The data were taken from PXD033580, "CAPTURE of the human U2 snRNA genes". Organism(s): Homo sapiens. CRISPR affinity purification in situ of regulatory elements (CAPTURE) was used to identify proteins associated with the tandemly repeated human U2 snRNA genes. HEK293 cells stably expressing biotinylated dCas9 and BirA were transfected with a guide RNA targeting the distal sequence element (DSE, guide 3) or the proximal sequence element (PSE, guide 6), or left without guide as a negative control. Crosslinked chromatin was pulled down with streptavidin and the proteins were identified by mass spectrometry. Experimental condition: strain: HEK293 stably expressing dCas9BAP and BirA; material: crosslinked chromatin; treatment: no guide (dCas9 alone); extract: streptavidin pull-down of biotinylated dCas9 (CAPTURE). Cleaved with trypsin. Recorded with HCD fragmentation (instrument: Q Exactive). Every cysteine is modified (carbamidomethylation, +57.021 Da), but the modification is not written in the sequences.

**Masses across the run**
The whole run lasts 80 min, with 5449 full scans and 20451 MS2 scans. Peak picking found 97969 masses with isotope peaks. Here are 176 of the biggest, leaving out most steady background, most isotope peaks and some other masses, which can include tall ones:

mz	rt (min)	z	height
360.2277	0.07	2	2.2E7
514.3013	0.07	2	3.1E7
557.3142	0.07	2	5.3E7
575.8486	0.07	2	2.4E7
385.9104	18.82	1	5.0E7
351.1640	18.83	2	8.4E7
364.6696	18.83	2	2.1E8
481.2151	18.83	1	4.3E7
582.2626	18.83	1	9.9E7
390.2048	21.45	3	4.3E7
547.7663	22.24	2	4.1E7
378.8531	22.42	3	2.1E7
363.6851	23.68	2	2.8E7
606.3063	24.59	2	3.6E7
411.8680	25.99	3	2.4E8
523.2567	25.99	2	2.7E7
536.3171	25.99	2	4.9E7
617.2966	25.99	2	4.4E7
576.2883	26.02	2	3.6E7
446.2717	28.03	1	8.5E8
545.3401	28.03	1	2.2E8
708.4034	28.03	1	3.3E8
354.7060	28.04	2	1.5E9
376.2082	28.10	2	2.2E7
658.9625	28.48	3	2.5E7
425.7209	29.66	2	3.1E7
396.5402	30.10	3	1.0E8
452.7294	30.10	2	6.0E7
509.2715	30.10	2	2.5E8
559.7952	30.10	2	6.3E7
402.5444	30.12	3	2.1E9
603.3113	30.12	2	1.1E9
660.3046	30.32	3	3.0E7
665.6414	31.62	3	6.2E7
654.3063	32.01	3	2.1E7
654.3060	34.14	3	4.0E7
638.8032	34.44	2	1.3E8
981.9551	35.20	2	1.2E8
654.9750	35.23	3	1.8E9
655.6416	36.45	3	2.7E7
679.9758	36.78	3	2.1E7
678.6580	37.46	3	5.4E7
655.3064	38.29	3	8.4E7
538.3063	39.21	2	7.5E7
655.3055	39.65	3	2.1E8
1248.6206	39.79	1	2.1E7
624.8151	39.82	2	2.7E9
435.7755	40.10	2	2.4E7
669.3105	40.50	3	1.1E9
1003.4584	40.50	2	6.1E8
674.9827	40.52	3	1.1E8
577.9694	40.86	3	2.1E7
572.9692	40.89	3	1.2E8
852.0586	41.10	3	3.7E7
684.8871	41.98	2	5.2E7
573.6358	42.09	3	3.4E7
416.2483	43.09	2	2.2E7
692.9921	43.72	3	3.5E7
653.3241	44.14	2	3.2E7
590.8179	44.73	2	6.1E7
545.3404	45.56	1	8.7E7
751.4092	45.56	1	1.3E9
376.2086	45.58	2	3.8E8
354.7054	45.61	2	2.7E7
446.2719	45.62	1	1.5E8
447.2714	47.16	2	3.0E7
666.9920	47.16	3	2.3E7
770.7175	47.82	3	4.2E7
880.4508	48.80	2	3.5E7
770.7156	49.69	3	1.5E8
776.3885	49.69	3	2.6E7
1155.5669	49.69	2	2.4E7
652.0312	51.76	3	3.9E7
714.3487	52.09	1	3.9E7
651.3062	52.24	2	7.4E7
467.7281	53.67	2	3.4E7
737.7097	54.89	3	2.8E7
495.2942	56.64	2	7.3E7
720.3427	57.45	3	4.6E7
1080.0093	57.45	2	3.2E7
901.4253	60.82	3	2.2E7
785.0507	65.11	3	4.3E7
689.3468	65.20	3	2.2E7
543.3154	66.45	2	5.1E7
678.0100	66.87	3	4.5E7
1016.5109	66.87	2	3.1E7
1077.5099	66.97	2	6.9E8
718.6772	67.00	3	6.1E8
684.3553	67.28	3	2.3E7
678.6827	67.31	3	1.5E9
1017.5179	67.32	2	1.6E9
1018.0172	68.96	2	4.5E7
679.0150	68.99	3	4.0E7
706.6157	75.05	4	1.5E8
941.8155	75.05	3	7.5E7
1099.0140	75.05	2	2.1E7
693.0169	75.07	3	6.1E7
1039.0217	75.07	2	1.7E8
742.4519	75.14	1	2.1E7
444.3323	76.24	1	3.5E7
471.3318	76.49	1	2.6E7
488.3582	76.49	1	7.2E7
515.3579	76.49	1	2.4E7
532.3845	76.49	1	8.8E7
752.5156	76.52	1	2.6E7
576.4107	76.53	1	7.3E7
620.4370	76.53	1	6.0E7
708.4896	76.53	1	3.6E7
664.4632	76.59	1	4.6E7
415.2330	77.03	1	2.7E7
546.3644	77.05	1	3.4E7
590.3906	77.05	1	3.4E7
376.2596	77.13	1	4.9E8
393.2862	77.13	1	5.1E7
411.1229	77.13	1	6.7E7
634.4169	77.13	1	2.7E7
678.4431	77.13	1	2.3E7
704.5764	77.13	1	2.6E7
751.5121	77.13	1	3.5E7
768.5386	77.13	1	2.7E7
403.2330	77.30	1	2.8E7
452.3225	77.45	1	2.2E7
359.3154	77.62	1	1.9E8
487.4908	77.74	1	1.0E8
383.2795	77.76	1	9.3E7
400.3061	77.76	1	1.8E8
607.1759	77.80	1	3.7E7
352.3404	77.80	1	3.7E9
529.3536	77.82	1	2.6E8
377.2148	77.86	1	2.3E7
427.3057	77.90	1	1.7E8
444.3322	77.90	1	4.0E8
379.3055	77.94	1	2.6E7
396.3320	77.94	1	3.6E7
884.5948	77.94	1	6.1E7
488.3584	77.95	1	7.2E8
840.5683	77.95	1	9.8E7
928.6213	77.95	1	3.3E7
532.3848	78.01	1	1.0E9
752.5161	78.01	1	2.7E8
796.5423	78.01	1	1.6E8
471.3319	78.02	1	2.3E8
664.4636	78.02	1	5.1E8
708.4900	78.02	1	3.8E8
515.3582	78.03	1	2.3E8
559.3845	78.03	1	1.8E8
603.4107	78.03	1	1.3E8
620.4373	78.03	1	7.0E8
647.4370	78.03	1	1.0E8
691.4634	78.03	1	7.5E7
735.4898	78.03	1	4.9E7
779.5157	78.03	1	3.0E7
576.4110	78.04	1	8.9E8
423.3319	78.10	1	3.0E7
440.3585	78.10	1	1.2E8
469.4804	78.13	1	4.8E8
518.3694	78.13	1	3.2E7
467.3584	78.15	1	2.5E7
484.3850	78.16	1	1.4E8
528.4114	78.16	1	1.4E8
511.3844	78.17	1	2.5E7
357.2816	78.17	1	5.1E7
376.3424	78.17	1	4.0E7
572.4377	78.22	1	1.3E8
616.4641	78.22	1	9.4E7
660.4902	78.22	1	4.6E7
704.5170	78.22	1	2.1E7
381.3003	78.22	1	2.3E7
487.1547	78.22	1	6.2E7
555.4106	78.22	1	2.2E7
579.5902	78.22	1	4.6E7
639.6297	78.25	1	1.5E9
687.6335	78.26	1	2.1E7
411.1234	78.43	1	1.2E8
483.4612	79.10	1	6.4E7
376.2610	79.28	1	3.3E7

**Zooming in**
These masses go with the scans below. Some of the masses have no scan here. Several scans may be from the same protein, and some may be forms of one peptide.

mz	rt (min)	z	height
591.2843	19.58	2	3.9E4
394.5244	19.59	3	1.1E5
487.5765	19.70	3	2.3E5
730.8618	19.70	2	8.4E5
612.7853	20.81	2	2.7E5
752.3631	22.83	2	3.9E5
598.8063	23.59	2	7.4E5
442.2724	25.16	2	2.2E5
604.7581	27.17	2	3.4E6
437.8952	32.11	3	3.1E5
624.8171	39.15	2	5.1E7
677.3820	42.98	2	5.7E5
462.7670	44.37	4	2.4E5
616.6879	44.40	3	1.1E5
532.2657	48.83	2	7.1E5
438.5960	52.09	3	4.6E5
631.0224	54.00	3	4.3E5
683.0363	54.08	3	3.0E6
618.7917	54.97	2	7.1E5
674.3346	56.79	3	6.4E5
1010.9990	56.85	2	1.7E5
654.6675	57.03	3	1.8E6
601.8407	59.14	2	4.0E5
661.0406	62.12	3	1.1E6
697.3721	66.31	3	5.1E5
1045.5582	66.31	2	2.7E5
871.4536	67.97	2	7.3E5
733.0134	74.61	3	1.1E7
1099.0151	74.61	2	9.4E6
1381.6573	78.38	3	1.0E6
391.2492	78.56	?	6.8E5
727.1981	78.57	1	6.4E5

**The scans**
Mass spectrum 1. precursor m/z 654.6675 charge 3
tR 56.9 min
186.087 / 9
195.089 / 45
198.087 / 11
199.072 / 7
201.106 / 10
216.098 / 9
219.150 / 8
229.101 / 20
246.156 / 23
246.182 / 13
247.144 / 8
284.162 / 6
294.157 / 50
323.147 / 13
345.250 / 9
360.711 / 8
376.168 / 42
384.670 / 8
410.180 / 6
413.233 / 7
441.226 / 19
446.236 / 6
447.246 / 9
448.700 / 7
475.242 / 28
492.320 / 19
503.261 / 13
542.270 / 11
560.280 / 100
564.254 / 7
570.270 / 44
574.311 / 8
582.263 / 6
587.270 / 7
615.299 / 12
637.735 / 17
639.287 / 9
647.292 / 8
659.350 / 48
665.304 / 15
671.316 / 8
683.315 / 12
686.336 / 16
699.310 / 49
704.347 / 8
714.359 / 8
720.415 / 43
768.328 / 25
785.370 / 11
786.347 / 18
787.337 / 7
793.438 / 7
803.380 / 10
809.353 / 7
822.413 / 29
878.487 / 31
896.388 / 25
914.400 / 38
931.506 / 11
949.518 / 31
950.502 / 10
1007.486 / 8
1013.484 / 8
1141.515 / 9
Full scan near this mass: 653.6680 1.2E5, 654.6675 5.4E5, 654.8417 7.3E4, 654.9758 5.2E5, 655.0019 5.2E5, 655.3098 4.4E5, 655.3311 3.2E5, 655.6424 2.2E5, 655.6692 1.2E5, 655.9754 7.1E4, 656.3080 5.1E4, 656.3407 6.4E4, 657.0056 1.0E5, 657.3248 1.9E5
Hits:
1) GHVFEESQVAGTPMFVVK, firm
Labelled peaks: b2 (195.089), int(SQ-H2O) (198.087), int(PM-CO) (201.106), int(SQ) (216.098), int(VF-CO) (219.150), int(PM) (229.101), y2 (246.182), int(VF) (247.144), b3 (294.157), y3 (345.250), y6++ (360.711), int(PMF) (376.168), b7-H2O++ (384.670), a4 (413.233), b4 (441.226), b8-H2O++ (448.700), int(PMFV) (475.242), y4 (492.320), a5 (542.270), b5 (570.270), int(PMFVV) (574.311), a6 (671.316), b6 (699.310), y6 (720.415), b7-H2O (768.328), b7 (786.347), y8 (878.487), b8-H2O (896.388), b8 (914.400), y9-H2O (931.506), y9 (949.518), b9 (1013.484)
Probably mixed in: NAHSATTWSGQYVGGAEAR/3 at m/z 654.97, with b2 (186.087), y2 (246.156), b3 (323.147), b4 (410.180), y4 (446.236), y5 (503.261), y6 (560.280), b6 (582.263), y7 (659.350), b7 (683.315), y8 (822.413)

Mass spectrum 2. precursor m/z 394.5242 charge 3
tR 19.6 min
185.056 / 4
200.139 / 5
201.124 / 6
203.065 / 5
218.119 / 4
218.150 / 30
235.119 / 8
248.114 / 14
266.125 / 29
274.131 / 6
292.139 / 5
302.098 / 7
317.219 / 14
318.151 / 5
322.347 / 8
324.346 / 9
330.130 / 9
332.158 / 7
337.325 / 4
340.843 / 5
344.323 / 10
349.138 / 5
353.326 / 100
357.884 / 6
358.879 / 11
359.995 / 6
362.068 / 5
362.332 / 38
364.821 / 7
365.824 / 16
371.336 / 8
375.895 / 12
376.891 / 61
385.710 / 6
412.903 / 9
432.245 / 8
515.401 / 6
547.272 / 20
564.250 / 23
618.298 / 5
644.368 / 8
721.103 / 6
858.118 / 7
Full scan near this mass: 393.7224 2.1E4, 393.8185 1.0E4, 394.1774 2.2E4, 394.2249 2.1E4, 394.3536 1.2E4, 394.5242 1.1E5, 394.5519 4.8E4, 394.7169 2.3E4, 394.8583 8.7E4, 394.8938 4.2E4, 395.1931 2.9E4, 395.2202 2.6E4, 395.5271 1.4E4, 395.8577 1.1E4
Hits:
1) GAHPSGGADDVAK, firm
Labelled peaks: y2-H2O (200.139), y2-NH3 (201.124), y2 (218.150), b3-H2O (248.114), b3 (266.125), int(ADD) (302.098), y3 (317.219), b8++ (318.151), int(DDV) (330.130), y4 (432.245), y5 (547.272), b7 (564.250)

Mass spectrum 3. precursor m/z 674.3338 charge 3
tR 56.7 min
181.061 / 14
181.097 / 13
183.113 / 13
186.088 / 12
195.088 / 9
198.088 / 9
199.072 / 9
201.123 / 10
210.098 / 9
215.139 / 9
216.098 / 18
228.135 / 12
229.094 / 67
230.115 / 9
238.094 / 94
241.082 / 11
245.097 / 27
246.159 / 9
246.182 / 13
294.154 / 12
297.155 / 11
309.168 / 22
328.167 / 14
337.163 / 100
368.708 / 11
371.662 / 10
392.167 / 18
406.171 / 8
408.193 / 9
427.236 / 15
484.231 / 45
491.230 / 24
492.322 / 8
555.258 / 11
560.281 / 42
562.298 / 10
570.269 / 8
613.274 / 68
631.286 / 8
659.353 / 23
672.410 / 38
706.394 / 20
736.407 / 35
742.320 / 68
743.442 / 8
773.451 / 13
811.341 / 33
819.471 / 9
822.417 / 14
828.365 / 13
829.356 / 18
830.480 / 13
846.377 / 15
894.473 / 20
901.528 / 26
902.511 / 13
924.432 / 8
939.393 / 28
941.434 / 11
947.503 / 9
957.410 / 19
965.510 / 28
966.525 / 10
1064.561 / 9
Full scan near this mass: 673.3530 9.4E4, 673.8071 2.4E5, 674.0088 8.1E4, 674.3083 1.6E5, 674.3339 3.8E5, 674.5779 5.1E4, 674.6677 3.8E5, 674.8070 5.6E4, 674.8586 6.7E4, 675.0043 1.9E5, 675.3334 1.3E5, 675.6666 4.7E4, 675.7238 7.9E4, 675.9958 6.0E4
Hits:
1) [+43.0058]-GHVFEESQVAGTPM[+15.9949]FVVK, good
Labelled peaks: int(SQ-H2O) (198.088), a2 (210.098), int(SQ) (216.098), int(QV) (228.135), int(AGT) (230.115), b2 (238.094), int(PM[+15.9949]) (245.097), y2 (246.182), a3 (309.168), b3 (337.163), y6++ (368.708), b6++ (371.662), int(PM[+15.9949]F) (392.167), b7-H2O++ (406.171), b4 (484.231), int(PM[+15.9949]FV) (491.230), y4 (492.322), b10-H2O++ (555.258), b5 (613.274), y6-CH4SO (672.410), y6 (736.407), b6 (742.320), b7-H2O (811.341), b7 (829.356), y8-CH4SO (830.480), y8 (894.473), b8-H2O (939.393), y9-H2O (947.503), b8 (957.410), y9 (965.510)

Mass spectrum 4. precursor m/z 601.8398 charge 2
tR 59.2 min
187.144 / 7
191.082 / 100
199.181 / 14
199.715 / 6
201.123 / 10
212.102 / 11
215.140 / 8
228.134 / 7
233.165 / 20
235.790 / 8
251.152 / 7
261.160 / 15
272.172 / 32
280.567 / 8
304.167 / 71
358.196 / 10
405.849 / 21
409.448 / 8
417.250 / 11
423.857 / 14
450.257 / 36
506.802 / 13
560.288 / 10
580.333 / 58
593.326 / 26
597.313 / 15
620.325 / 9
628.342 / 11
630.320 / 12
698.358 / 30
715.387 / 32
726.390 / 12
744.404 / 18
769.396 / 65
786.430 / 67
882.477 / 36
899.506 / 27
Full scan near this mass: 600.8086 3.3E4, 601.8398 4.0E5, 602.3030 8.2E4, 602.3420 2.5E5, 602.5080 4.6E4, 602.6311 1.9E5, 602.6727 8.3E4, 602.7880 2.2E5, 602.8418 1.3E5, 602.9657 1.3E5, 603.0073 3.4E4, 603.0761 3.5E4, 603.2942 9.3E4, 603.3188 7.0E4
Hits:
1) [+43.0058]-FLIATGERPR, good
Labelled peaks: b1 (191.082), y2 (272.172), b2 (304.167), y6++ (358.196), b3 (417.250), y8++ (450.257), y9++ (506.802), p-NH3++ (593.326), y5-NH3 (597.313), b6-H2O (628.342), y6-NH3 (698.358), y6 (715.387), y7-NH3 (769.396), y7 (786.430), y8-NH3 (882.477), y8 (899.506)

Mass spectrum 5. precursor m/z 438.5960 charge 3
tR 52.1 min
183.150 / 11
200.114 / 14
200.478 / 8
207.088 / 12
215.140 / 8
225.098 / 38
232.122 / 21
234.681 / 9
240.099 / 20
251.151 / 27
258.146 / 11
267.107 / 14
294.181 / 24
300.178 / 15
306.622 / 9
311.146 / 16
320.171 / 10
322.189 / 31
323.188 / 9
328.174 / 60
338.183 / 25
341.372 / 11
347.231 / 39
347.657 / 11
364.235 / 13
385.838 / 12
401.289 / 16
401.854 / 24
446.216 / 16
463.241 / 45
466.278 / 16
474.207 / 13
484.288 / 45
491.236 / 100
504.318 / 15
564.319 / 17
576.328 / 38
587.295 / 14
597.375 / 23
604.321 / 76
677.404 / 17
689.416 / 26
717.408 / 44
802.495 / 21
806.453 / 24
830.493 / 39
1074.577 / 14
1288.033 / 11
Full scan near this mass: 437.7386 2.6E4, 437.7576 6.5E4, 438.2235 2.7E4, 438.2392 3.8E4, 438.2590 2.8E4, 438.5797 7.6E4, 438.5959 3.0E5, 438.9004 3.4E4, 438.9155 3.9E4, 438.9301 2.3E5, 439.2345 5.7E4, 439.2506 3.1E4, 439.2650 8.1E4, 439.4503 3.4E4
Hits:
1) [+43.0058]-RQYLLLHSLK, fair
Labelled peaks: b1 (200.114), int(HS-H2O) (207.088), int(HS) (225.098), int(LH) (251.151), a2 (300.178), b2-NH3 (311.146), int(LHS-H2O) (320.171), b2 (328.174), int(LHS) (338.183), y3 (347.231), int(LLH) (364.235), a3 (463.241), y4-H2O (466.278), b3-NH3 (474.207), y4 (484.288), b3 (491.236), a4 (576.328), b4-NH3 (587.295), y5 (597.375), b4 (604.321), a5 (689.416), b5 (717.408), a6 (802.495), b6 (830.493)

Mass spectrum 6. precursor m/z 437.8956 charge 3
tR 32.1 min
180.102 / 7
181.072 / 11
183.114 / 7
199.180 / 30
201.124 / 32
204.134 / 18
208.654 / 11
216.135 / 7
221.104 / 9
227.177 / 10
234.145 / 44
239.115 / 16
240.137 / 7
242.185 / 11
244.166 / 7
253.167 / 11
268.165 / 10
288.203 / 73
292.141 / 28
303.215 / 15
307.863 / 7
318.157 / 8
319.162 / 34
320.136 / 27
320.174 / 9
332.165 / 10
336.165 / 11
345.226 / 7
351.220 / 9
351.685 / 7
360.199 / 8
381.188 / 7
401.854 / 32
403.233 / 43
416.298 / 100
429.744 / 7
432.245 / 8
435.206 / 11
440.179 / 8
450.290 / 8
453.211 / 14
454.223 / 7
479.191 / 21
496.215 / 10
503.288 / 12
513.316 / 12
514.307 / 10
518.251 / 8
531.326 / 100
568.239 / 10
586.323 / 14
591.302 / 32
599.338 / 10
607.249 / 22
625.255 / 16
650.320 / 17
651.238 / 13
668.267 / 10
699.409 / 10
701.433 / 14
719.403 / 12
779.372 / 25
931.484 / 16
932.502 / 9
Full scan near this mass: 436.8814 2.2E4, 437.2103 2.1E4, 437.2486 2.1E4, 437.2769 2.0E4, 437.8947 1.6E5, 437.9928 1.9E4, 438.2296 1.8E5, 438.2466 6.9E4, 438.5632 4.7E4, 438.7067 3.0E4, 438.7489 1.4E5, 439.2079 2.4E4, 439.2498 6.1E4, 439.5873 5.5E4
Hits: not identified

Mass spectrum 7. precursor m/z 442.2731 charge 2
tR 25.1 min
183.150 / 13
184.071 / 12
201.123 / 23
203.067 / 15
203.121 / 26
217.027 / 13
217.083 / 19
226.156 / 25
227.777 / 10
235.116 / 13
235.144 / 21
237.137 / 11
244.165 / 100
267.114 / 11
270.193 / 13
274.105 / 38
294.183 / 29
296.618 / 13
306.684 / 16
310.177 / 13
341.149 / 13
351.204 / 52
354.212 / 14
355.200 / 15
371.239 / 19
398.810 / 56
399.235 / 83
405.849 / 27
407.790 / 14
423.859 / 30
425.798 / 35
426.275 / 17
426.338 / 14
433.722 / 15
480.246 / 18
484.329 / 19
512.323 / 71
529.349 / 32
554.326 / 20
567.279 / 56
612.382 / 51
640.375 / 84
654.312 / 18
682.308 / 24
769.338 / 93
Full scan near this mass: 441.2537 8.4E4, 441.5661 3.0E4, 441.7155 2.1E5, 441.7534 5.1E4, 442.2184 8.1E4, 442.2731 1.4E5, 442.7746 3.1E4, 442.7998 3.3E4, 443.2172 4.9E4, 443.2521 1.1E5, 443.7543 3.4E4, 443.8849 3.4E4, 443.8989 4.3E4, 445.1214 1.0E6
Hits:
1) RIEIQPK, good
Labelled peaks: y2-H2O (226.156), y2 (244.165), b2 (270.193), y3-H2O (354.212), y3-NH3 (355.200), a3 (371.239), b3 (399.235), b4 (512.323), a5 (612.382), b5 (640.375)
Probably mixed in: ISDSEGFK/2 at m/z 441.72, with b2 (201.123), y2 (294.183), y3 (351.204), y4 (480.246), y5 (567.279), y6 (682.308), y7 (769.338)

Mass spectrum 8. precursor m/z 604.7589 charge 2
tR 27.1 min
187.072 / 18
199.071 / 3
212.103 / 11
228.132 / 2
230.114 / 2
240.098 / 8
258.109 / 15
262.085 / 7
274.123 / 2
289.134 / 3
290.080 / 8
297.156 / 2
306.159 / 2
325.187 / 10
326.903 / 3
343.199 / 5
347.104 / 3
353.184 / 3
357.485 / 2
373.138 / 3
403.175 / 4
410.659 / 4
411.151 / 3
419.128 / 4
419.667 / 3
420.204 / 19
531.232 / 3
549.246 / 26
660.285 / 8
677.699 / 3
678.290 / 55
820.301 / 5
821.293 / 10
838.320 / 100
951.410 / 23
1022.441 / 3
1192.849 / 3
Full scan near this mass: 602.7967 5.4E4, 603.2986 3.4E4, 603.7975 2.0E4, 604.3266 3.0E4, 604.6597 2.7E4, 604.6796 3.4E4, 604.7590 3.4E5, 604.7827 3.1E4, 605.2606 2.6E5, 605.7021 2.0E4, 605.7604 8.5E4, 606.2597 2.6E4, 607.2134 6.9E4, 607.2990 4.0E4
Hits:
1) EGALCEENMR, firm
Labelled peaks: b2 (187.072), a3 (230.114), b3-H2O (240.098), b3 (258.109), int(CE-CO) (262.085), int(LC) (274.123), y2-NH3 (289.134), int(CE) (290.080), y2 (306.159), b4-H2O (353.184), int(EEN) (373.138), y3-NH3 (403.175), y6-H2O++ (410.659), y6-NH3++ (411.151), y6++ (419.667), y3 (420.204), y4-H2O (531.232), y4 (549.246), y5 (678.290), y6-NH3 (821.293), y6 (838.320), y7 (951.410), y8 (1022.441)

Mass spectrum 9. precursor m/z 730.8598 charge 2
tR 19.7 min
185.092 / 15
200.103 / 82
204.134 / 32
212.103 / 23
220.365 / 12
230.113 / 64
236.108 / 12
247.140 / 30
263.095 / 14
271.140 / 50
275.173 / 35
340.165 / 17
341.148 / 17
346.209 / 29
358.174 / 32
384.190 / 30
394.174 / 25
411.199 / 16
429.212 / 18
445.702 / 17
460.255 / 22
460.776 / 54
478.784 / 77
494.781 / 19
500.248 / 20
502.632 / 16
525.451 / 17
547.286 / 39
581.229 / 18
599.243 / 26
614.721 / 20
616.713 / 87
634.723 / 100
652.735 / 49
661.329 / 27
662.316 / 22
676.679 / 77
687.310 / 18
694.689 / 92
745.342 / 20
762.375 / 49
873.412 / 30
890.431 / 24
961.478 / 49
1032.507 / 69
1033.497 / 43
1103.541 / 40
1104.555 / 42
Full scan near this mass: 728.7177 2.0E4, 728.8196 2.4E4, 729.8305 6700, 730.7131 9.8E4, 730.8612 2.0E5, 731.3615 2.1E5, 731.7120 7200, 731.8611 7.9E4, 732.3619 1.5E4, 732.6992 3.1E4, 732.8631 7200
Hits:
1) SAAQAAAQTNSNAAGK, firm
Labelled peaks: int(AAG) (200.103), y2 (204.134), b3-H2O (212.103), b3 (230.113), int(AAQ) (271.140), y3 (275.173), b4-H2O (340.165), b4-NH3 (341.148), y4 (346.209), b4 (358.174), b5-H2O (411.199), b5 (429.212), y5 (460.255), b6 (500.248), y6 (547.286), y7 (661.329), y8-NH3 (745.342), y8 (762.375), y9-NH3 (873.412), y9 (890.431), y10 (961.478), y11 (1032.507), y12 (1103.541)

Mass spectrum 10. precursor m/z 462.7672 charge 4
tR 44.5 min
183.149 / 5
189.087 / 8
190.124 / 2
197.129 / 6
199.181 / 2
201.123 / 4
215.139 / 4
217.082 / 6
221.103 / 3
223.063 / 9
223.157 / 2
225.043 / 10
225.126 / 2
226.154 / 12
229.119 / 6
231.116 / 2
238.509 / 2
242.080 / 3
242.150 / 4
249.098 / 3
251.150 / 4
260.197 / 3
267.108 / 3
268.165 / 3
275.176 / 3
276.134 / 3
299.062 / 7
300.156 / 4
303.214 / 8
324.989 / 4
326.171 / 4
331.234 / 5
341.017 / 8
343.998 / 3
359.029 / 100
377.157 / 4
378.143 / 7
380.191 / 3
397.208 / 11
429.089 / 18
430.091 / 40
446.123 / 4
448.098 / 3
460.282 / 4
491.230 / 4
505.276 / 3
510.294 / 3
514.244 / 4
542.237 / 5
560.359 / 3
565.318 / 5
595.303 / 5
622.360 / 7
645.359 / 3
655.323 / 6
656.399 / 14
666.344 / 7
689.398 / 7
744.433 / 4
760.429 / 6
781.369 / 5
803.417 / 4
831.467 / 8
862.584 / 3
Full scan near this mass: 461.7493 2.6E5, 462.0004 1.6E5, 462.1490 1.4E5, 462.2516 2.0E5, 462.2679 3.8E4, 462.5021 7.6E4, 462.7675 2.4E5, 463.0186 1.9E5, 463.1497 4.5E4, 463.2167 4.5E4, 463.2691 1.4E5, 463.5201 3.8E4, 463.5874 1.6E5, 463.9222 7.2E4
Hits:
1) FQEHIIQAPKPVEAIK, good
Labelled peaks: y2 (260.197), b2 (276.134), y3 (331.234), y4 (460.282), a4 (514.244), b4 (542.237), b11++ (645.359), b5 (655.323), y6 (656.399)

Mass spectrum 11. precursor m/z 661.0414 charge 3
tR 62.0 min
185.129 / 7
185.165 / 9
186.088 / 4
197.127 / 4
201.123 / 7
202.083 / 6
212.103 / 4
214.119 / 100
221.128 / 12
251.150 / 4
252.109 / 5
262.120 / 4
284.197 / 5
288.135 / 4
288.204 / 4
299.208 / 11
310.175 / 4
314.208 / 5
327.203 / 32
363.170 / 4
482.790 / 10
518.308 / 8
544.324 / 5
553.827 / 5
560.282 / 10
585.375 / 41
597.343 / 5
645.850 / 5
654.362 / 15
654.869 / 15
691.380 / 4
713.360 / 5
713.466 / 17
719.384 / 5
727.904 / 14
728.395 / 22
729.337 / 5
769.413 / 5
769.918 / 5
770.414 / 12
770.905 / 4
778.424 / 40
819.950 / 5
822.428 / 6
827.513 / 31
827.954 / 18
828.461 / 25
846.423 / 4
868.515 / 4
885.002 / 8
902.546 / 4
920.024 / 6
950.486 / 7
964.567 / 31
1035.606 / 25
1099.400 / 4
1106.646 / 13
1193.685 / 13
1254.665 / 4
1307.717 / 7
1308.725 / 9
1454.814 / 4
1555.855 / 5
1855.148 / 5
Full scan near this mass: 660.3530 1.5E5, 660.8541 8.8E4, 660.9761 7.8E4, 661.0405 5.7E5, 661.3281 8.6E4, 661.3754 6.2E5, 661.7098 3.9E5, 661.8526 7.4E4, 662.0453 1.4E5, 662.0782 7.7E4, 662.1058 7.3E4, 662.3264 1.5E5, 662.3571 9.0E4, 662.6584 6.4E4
Hits:
1) [+43.0058]-VALVTFNSAAHNKPSLIR, good
Labelled peaks: int(AL) (185.129), int(VT) (201.123), int(NS) (202.083), b2 (214.119), int(HN) (252.109), int(FN) (262.120), int(ALV) (284.197), y2 (288.204), a3 (299.208), int(LVT) (314.208), b3 (327.203), int(TFN) (363.170), y8++ (482.790), y9++ (518.308), y10++ (553.827), y5 (585.375), y11++ (597.343), y12-NH3++ (645.850), y12++ (654.362), y12++ M+1 (654.869), y6 (713.466), y13-NH3++ (719.384), y13++ (727.904), y14-H2O++ (769.413), y14-NH3++ (769.918), b7-H2O (770.414), y14++ (778.424), y7 (827.513), y15++ (827.954), y15++ M+1 (828.461), y17++ (920.024), y8 (964.567), y9 (1035.606), y10 (1106.646), y11 (1193.685), y12 (1307.717), y12 M+1 (1308.725), y14 (1555.855)

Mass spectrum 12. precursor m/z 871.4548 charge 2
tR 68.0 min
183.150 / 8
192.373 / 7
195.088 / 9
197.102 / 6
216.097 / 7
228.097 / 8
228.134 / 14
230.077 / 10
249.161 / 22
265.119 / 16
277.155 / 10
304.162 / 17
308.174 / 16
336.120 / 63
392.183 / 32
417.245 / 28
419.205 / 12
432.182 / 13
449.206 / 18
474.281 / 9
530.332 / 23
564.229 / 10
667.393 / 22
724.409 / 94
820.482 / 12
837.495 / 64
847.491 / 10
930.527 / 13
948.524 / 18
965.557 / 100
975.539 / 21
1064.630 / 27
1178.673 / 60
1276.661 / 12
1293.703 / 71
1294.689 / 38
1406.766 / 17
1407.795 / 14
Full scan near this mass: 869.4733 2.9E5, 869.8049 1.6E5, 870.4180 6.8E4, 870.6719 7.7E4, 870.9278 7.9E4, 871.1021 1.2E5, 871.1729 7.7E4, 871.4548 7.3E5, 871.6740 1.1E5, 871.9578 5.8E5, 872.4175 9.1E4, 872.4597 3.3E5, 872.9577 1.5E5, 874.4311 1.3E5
Hits:
1) [+43.0058]-EYLDNVQLGHILER, good
Labelled peaks: int(GH) (195.088), int(VQ) (228.134), int(DN) (230.077), int(YL-CO) (249.161), int(YL) (277.155), y2 (304.162), int(LGH) (308.174), b2 (336.120), int(YLD) (392.183), y3 (417.245), b3 (449.206), y8-H2O++ (474.281), y4 (530.332), b4 (564.229), y5 (667.393), y6 (724.409), y7-NH3 (820.482), y7 (837.495), y8-NH3 (948.524), y8 (965.557), y9 (1064.630), y10 (1178.673), y11-NH3 (1276.661), y11 (1293.703), y12 (1406.766)

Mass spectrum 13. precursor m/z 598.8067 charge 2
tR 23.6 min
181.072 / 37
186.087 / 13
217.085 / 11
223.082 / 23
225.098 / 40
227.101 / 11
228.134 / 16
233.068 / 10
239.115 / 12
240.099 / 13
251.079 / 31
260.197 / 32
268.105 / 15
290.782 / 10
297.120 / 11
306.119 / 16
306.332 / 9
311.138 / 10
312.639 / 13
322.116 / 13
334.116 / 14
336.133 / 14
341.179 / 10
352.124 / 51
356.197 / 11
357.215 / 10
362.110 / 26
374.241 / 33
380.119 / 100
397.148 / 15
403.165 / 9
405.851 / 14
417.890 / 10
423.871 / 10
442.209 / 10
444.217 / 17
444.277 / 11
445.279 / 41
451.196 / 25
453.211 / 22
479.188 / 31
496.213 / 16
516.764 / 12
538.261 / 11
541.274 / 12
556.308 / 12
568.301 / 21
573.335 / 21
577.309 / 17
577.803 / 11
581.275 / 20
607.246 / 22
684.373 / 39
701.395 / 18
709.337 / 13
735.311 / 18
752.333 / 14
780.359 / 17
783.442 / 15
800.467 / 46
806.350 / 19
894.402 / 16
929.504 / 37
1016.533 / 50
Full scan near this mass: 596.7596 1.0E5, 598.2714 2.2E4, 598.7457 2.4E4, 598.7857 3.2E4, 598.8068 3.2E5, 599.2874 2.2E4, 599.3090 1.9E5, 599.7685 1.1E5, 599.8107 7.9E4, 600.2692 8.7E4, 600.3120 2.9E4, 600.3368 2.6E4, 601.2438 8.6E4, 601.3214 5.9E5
Hits:
1) [+43.0058]-HSEVQQANLK, good
Labelled peaks: b1 (181.072), int(AN) (186.087), int(VQ) (228.134), y2 (260.197), b2 (268.105), b5++ (312.639), y3-NH3 (357.215), y3 (374.241), b3 (397.148), int(QQAN) (442.209), y4 (445.279), b4 (496.213), y5-NH3 (556.308), y5 (573.335), b5-NH3 (607.246), y6-NH3 (684.373), y6 (701.395), b6-NH3 (735.311), b6 (752.333), y7-NH3 (783.442), y7 (800.467), b7-NH3 (806.350), y8 (929.504), y9 (1016.533)

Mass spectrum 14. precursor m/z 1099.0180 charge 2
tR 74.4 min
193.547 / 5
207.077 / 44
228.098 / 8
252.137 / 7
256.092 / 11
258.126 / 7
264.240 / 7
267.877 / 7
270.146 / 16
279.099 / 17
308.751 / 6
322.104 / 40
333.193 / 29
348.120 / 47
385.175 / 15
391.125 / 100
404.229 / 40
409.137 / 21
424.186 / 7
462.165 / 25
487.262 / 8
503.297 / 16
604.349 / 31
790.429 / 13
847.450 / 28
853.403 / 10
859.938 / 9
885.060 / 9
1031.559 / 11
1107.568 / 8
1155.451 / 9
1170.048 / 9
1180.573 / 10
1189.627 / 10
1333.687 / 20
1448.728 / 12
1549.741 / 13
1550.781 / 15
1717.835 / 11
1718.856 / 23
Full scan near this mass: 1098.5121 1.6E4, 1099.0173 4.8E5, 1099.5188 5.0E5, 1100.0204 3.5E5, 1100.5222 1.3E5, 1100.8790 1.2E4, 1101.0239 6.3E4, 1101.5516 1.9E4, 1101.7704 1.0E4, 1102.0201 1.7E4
Hits:
1) [+43.0058]-YDSAPATDGSGTALGWTVAWK, good
Labelled peaks: b1 (207.077), int(PAT-H2O) (252.137), int(AW) (258.126), int(PAT) (270.146), b2 (322.104), y2 (333.193), int(PATD) (385.175), b3-H2O (391.125), y3 (404.229), b3 (409.137), b4-H2O (462.165), y4 (503.297), y5 (604.349), y6 (790.429), y7 (847.450), y9 (1031.559), y11 (1189.627), y13 (1333.687), y14 (1448.728), y15 (1549.741), y17 (1717.835)

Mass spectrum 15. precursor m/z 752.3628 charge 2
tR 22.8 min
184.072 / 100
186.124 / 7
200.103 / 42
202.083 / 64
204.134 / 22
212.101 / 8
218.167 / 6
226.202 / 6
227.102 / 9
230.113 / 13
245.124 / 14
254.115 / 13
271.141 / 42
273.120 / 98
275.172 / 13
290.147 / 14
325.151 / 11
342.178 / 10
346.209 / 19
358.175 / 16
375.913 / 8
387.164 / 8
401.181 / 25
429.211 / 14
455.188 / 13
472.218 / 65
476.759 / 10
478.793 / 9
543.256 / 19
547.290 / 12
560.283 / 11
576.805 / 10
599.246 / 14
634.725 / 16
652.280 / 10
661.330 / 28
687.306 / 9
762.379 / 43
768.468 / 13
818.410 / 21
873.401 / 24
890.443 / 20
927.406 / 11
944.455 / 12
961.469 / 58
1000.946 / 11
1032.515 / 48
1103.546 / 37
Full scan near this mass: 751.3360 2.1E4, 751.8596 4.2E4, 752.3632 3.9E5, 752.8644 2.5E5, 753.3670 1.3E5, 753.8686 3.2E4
Compared with scan 9, the neutral mass is about 43.01 Da heavier. Recurring here: that scan's y4, y6, y7, y8, y9, y10, y11 and y12. Moved by the same mass: that scan's b3 to 273.120, b4 to 401.181, b5 to 472.218, b6 to 543.256.
Hits:
1) [+43.0058]-SAAQAAAQTNSNAAGK, good
Labelled peaks: b2-H2O (184.072), y2-H2O (186.124), int(AQ) (200.103), b2 (202.083), y2 (204.134), int(QT) (230.113), a3 (245.124), int(AAQ) (271.141), b3 (273.120), y3 (275.172), int(AAQA) (342.178), y4 (346.209), int(NSNA) (387.164), b4 (401.181), b5-NH3 (455.188), b5 (472.218), b6 (543.256), y6 (547.290), y7 (661.330), y8 (762.379), y9-NH3 (873.401), y9 (890.443), y10-NH3 (944.455), y10 (961.469), y11 (1032.515), y12 (1103.546)

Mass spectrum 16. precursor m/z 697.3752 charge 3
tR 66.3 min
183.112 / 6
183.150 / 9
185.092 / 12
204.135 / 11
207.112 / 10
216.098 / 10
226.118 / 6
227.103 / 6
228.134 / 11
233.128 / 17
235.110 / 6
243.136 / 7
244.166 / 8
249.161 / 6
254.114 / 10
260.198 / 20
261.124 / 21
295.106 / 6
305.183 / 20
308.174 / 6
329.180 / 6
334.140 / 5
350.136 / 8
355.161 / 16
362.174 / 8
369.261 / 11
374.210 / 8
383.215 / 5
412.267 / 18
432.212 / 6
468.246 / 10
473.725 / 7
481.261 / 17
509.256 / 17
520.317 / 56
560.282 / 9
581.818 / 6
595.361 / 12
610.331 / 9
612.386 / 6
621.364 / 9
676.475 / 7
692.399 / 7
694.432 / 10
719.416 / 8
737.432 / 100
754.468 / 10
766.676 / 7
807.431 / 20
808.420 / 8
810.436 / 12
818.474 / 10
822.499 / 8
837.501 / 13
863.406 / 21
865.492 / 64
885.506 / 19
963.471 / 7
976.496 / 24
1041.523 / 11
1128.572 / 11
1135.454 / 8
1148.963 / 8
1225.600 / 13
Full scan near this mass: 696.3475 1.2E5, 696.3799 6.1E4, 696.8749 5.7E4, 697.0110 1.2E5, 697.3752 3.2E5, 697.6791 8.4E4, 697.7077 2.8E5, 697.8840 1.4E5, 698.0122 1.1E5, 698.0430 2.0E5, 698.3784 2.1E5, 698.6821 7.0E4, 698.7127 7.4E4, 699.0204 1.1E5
Hits:
1) [+43.0058]-VIRPLDQPSSFDATPYIK, good
Labelled peaks: y2 (260.198), int(FDA) (334.140), int(SFD) (350.136), int(TPY) (362.174), int(PYI) (374.210), b3 (412.267), y4 (520.317), y15+++ (560.282), y5 (621.364), y6 (692.399), b6-H2O (719.416), b6 (737.432), y7 (807.431), a7 (837.501), b7 (865.492), y9 (1041.523), y10 (1128.572), y11 (1225.600)

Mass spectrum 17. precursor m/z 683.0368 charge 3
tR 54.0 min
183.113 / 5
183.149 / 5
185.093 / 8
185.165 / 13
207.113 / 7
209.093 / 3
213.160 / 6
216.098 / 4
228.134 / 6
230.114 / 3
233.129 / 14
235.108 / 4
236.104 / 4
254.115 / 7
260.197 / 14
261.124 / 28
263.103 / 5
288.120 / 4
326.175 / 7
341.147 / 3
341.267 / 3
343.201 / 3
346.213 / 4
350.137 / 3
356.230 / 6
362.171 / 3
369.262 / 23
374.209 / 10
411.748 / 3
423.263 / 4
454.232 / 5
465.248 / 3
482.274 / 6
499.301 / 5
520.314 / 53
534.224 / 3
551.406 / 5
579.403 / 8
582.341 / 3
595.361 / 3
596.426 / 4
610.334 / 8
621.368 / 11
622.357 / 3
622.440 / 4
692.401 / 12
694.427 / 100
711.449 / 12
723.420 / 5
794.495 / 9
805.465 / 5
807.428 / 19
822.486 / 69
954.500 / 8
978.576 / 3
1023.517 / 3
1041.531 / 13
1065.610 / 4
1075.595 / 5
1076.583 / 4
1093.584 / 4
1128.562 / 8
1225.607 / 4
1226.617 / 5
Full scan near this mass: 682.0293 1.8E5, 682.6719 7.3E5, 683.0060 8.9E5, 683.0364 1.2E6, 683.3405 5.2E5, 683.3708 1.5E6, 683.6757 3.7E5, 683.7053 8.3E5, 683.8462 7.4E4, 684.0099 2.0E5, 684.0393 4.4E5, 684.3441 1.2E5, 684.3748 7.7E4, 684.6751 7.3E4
Against scan 16, this peptide measures about 43.02 Da lighter. Shared peaks include scan 16's y2, y4, y5, y6, y7, y9, y10 and y11. Moved by the same mass: scan 16's b3 to 369.262, b6 to 694.427, b7 to 822.486.
Hits:
1) VIRPLDQPSSFDATPYIK, firm
Labelled peaks: int(PS) (185.093), a2 (185.165), int(SF-CO) (207.113), b2 (213.160), int(PY-CO) (233.129), int(SF) (235.108), y2 (260.197), int(PY) (261.124), int(FD) (263.103), int(DAT) (288.120), int(PLD) (326.175), int(DQP) (341.147), a3 (341.267), int(SFD) (350.137), int(TPY) (362.171), b3 (369.262), int(PYI) (374.209), b7++ (411.748), y3 (423.263), int(PLDQ) (454.232), int(RPLD) (482.274), y4 (520.314), int(PSSFD) (534.224), a5 (551.406), b5 (579.403), y5 (621.368), y6 (692.401), b6 (694.427), a7 (794.495), b7-NH3 (805.465), y7 (807.428), b7 (822.486), y8 (954.500), y9-H2O (1023.517), y9 (1041.531), b10-H2O (1075.595), b10-NH3 (1076.583), y10 (1128.562), y11 (1225.607), y11 M+1 (1226.617)

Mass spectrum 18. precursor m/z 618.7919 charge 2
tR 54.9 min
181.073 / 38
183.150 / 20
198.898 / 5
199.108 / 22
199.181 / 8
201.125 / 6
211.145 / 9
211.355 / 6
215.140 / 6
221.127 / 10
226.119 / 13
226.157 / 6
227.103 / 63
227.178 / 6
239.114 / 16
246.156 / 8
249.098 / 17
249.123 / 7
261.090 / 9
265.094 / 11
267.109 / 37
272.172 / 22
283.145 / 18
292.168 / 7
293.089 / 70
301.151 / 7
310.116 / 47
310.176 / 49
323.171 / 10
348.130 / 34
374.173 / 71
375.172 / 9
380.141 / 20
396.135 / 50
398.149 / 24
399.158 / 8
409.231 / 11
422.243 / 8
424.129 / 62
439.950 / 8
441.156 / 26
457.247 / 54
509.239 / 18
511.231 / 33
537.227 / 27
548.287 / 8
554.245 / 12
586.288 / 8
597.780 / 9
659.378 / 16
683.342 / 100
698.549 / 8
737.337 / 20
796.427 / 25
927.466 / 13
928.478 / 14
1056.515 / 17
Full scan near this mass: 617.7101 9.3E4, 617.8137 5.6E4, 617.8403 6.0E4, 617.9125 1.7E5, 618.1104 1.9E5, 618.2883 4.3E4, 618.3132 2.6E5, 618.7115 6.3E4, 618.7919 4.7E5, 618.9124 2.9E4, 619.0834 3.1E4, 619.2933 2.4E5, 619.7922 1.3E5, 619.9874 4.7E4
Hits:
1) [+43.0058]-HEMLPEFYK, good
Labelled peaks: b1 (181.073), y2-H2O (292.168), b2 (310.116), y2 (310.176), int(EML) (374.173), b3 (441.156), y3 (457.247), b4 (554.245), y4 (586.288), y5 (683.342), y6 (796.427), y7 (927.466), y7 M+1 (928.478), y8 (1056.515)

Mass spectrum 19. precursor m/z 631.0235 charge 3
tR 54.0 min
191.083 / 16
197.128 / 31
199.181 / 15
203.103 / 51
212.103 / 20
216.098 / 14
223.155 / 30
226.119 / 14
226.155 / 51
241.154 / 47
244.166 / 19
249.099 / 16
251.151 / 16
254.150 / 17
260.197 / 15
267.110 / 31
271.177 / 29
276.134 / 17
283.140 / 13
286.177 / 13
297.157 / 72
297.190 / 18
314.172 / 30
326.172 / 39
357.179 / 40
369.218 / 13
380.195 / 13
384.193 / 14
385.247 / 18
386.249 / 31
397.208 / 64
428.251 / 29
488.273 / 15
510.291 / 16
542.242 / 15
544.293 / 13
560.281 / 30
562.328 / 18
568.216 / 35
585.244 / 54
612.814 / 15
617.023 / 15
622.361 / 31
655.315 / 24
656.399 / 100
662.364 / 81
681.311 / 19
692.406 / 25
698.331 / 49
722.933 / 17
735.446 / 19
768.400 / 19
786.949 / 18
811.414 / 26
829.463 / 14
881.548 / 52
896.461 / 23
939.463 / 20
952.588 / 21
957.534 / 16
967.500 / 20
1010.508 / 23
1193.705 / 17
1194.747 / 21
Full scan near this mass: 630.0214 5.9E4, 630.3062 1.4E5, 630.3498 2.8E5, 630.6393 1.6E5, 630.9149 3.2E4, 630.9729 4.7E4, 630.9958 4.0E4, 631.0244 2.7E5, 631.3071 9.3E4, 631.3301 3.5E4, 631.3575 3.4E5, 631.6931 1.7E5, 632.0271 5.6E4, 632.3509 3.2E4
Against scan 10, the neutral mass is about 43.01 Da heavier. Recurring here: that scan's y2 and y6. Moved by the same mass: that scan's b4 to 585.244, b5 to 698.331.
Hits:
1) [+43.0058]-FQEHIIQAPKPVEAIK, fair
Labelled peaks: b1 (191.083), y2 (260.197), int(QAP) (297.157), int(APK) (297.190), int(EAI) (314.172), int(PVE) (326.172), int(EHI) (380.195), b6-H2O++ (397.208), int(PVEAI) (510.291), b4-NH3 (568.216), b4 (585.244), int(PKPVEA) (622.361), y6 (656.399), b5-NH3 (681.311), b5 (698.331), y14++ (786.949), b6 (811.414), y8 (881.548), b7 (939.463), y9 (952.588), b8 (1010.508)

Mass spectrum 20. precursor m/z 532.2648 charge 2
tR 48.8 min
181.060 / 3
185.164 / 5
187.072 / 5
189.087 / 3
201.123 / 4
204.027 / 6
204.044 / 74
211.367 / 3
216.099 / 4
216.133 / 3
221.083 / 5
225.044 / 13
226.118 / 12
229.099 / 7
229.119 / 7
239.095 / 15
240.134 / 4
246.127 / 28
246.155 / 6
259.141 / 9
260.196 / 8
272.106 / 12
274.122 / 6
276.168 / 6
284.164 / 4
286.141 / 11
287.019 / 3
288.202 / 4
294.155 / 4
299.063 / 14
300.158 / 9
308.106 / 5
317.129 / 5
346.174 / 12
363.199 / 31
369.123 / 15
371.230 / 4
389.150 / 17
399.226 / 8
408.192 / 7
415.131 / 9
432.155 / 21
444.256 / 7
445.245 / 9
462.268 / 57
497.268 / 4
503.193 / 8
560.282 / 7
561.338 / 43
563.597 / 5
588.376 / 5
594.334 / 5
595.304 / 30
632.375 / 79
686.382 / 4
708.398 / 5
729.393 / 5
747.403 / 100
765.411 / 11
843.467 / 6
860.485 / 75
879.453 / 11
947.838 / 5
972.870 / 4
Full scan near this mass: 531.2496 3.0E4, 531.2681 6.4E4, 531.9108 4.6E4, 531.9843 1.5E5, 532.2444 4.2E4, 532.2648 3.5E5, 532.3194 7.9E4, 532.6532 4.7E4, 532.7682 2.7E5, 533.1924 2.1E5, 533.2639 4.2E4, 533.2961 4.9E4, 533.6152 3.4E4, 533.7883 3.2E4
Hits:
1) [+43.0058]-CLDAVVSTR, good
Labelled peaks: int(DA) (187.072), int(ST) (189.087), int(LD-CO) (201.123), b1 (204.044), int(LD) (229.119), y2-NH3 (259.141), y2 (276.168), int(DAV) (286.141), int(LDA) (300.158), b2 (317.129), y3-NH3 (346.174), y3 (363.199), int(LDAV) (399.226), b3 (432.155), y4-H2O (444.256), y4-NH3 (445.245), y4 (462.268), b4 (503.193), y5 (561.338), y6 (632.375), y7-H2O (729.393), y7 (747.403), y8-NH3 (843.467), y8 (860.485)

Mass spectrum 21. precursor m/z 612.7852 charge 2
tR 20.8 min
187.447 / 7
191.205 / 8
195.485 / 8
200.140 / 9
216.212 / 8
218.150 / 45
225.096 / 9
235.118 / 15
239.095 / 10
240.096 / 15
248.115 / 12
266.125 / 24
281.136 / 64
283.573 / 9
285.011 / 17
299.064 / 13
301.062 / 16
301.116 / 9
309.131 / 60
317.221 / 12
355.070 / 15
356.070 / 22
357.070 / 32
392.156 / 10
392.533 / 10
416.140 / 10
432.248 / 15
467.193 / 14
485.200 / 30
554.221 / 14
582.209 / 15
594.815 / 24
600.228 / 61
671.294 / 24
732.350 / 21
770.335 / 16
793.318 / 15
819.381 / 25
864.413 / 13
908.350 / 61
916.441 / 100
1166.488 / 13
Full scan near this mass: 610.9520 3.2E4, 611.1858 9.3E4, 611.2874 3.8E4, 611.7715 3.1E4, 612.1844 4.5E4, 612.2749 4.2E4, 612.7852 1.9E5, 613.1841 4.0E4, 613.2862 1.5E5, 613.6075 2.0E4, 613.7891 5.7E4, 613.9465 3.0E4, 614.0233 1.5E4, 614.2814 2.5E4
Relative to scan 2, the neutral mass is about 43.01 Da heavier. The peaks in common include that scan's y2, y3 and y4. Shifted by that mass: scan 2's b3 to 309.131.
Hits:
1) [+43.0058]-GAHPSGGADDVAK, good
Labelled peaks: y2-H2O (200.140), y2 (218.150), int(HP) (235.118), a3 (281.136), int(GGAD) (301.116), b3 (309.131), y3 (317.221), y4 (432.248), int(PSGGAD) (485.200), y8 (732.350), b9 (793.318), y9 (819.381), b10 (908.350), y10 (916.441)

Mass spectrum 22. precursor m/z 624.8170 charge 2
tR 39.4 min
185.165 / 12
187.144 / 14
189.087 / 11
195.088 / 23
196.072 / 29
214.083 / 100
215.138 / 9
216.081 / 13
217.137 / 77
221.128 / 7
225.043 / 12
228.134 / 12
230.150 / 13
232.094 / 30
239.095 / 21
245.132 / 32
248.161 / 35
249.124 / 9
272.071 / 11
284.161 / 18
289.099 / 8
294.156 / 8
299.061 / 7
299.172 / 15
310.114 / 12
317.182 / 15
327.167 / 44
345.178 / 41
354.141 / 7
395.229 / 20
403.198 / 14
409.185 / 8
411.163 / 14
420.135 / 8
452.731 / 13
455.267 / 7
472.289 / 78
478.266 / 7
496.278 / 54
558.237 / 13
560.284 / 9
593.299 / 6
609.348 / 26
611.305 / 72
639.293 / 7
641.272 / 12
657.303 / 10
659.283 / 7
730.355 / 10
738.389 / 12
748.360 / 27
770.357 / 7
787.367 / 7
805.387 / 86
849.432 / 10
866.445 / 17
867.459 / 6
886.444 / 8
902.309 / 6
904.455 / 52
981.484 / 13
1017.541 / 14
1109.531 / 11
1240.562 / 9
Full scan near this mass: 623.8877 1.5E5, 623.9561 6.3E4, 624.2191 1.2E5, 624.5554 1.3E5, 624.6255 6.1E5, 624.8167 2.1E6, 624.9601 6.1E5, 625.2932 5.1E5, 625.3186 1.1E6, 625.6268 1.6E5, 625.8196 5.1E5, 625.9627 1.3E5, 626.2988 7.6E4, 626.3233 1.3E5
Hits:
1) [+43.0058]-STLVGHDTFTK, good
Labelled peaks: int(TL-CO) (187.144), int(GH) (195.088), b2-H2O (214.083), int(TL) (215.138), int(TF-CO) (221.128), y2-H2O (230.150), b2 (232.094), y2 (248.161), int(TF) (249.124), int(VGH) (294.156), int(GHD) (310.114), a3 (317.182), b3-H2O (327.167), b3 (345.178), int(HDT) (354.141), y3 (395.229), y7++ (403.198), int(VGHD) (409.185), int(GHDT) (411.163), y8++ (452.731), y4-H2O (478.266), y4 (496.278), y5-H2O (593.299), y5 (611.305), y6-H2O (730.355), y6 (748.360), y7 (805.387), y8-H2O (886.444), y8 (904.455), y9 (1017.541)

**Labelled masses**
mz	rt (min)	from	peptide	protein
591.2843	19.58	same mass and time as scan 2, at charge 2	GAHPSGGADDVAK	CKAP4
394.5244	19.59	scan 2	GAHPSGGADDVAK	CKAP4
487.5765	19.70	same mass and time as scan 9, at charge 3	SAAQAAAQTNSNAAGK	SERBP1
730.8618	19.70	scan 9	SAAQAAAQTNSNAAGK	SERBP1
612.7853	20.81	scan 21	[+43.0058]-GAHPSGGADDVAK	CKAP4
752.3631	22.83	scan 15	[+43.0058]-SAAQAAAQTNSNAAGK	SERBP1
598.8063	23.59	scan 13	[+43.0058]-HSEVQQANLK	COPB2
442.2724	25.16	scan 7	RIEIQPK	COPB2
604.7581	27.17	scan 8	EGALCEENMR	EEF2
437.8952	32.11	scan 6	unassigned	-
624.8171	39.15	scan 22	[+43.0058]-STLVGHDTFTK	Streptavidin (P22629) of Streptomyces avidinii, a contaminant
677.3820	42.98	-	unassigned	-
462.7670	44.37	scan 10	FQEHIIQAPKPVEAIK	CHORDC1
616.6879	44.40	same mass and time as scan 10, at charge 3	FQEHIIQAPKPVEAIK	CHORDC1
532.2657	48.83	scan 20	[+43.0058]-CLDAVVSTR	CAND1
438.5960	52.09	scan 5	[+43.0058]-RQYLLLHSLK (uncertain)	CAND1, if the peptide is right
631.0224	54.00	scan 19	[+43.0058]-FQEHIIQAPKPVEAIK (uncertain)	CHORDC1, if the peptide is right
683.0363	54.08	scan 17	VIRPLDQPSSFDATPYIK	CAND1
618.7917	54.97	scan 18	[+43.0058]-HEMLPEFYK	CAND1
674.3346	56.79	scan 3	[+43.0058]-GHVFEESQVAGTPM[+15.9949]FVVK	EEF2
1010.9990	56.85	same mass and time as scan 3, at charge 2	[+43.0058]-GHVFEESQVAGTPM[+15.9949]FVVK	EEF2
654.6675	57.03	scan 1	GHVFEESQVAGTPMFVVK	EEF2
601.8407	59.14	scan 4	[+43.0058]-FLIATGERPR	TXNRD1
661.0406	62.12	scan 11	[+43.0058]-VALVTFNSAAHNKPSLIR	CAND1
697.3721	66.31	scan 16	[+43.0058]-VIRPLDQPSSFDATPYIK	CAND1
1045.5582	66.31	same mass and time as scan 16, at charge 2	[+43.0058]-VIRPLDQPSSFDATPYIK	CAND1
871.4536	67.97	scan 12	[+43.0058]-EYLDNVQLGHILER	ABCD3
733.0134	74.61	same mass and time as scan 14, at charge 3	[+43.0058]-YDSAPATDGSGTALGWTVAWK	Streptavidin (P22629) of Streptomyces avidinii, a contaminant
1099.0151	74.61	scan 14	[+43.0058]-YDSAPATDGSGTALGWTVAWK	Streptavidin (P22629) of Streptomyces avidinii, a contaminant
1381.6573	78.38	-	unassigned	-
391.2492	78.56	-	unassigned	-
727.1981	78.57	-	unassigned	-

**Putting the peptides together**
- Scans 1, 3 and 8: 2 peptides of Elongation factor 2 (EEF2, P13639). These scans cover residues 689-698 and 768-785 of its 858 residues.
- Scans 7 and 13: 2 peptides of Coatomer subunit beta' (COPB2, P35606). These scans cover residues 319-328 and 460-466 of its 906 residues.
- Scans 11, 16, 17, 18 and 20: 4 peptides of Cullin-associated NEDD8-dissociated protein 1 (CAND1, Q86VP6). These scans cover residues 356-373, 549-566 and 1025-1042 of its 1230 residues. Scan 5 may belong here too.
- Scans 14 and 22: 2 peptides of Streptavidin (P22629, Streptomyces avidinii), a common contaminant. These scans cover residues 84-104 and 146-156 of its 183 residues.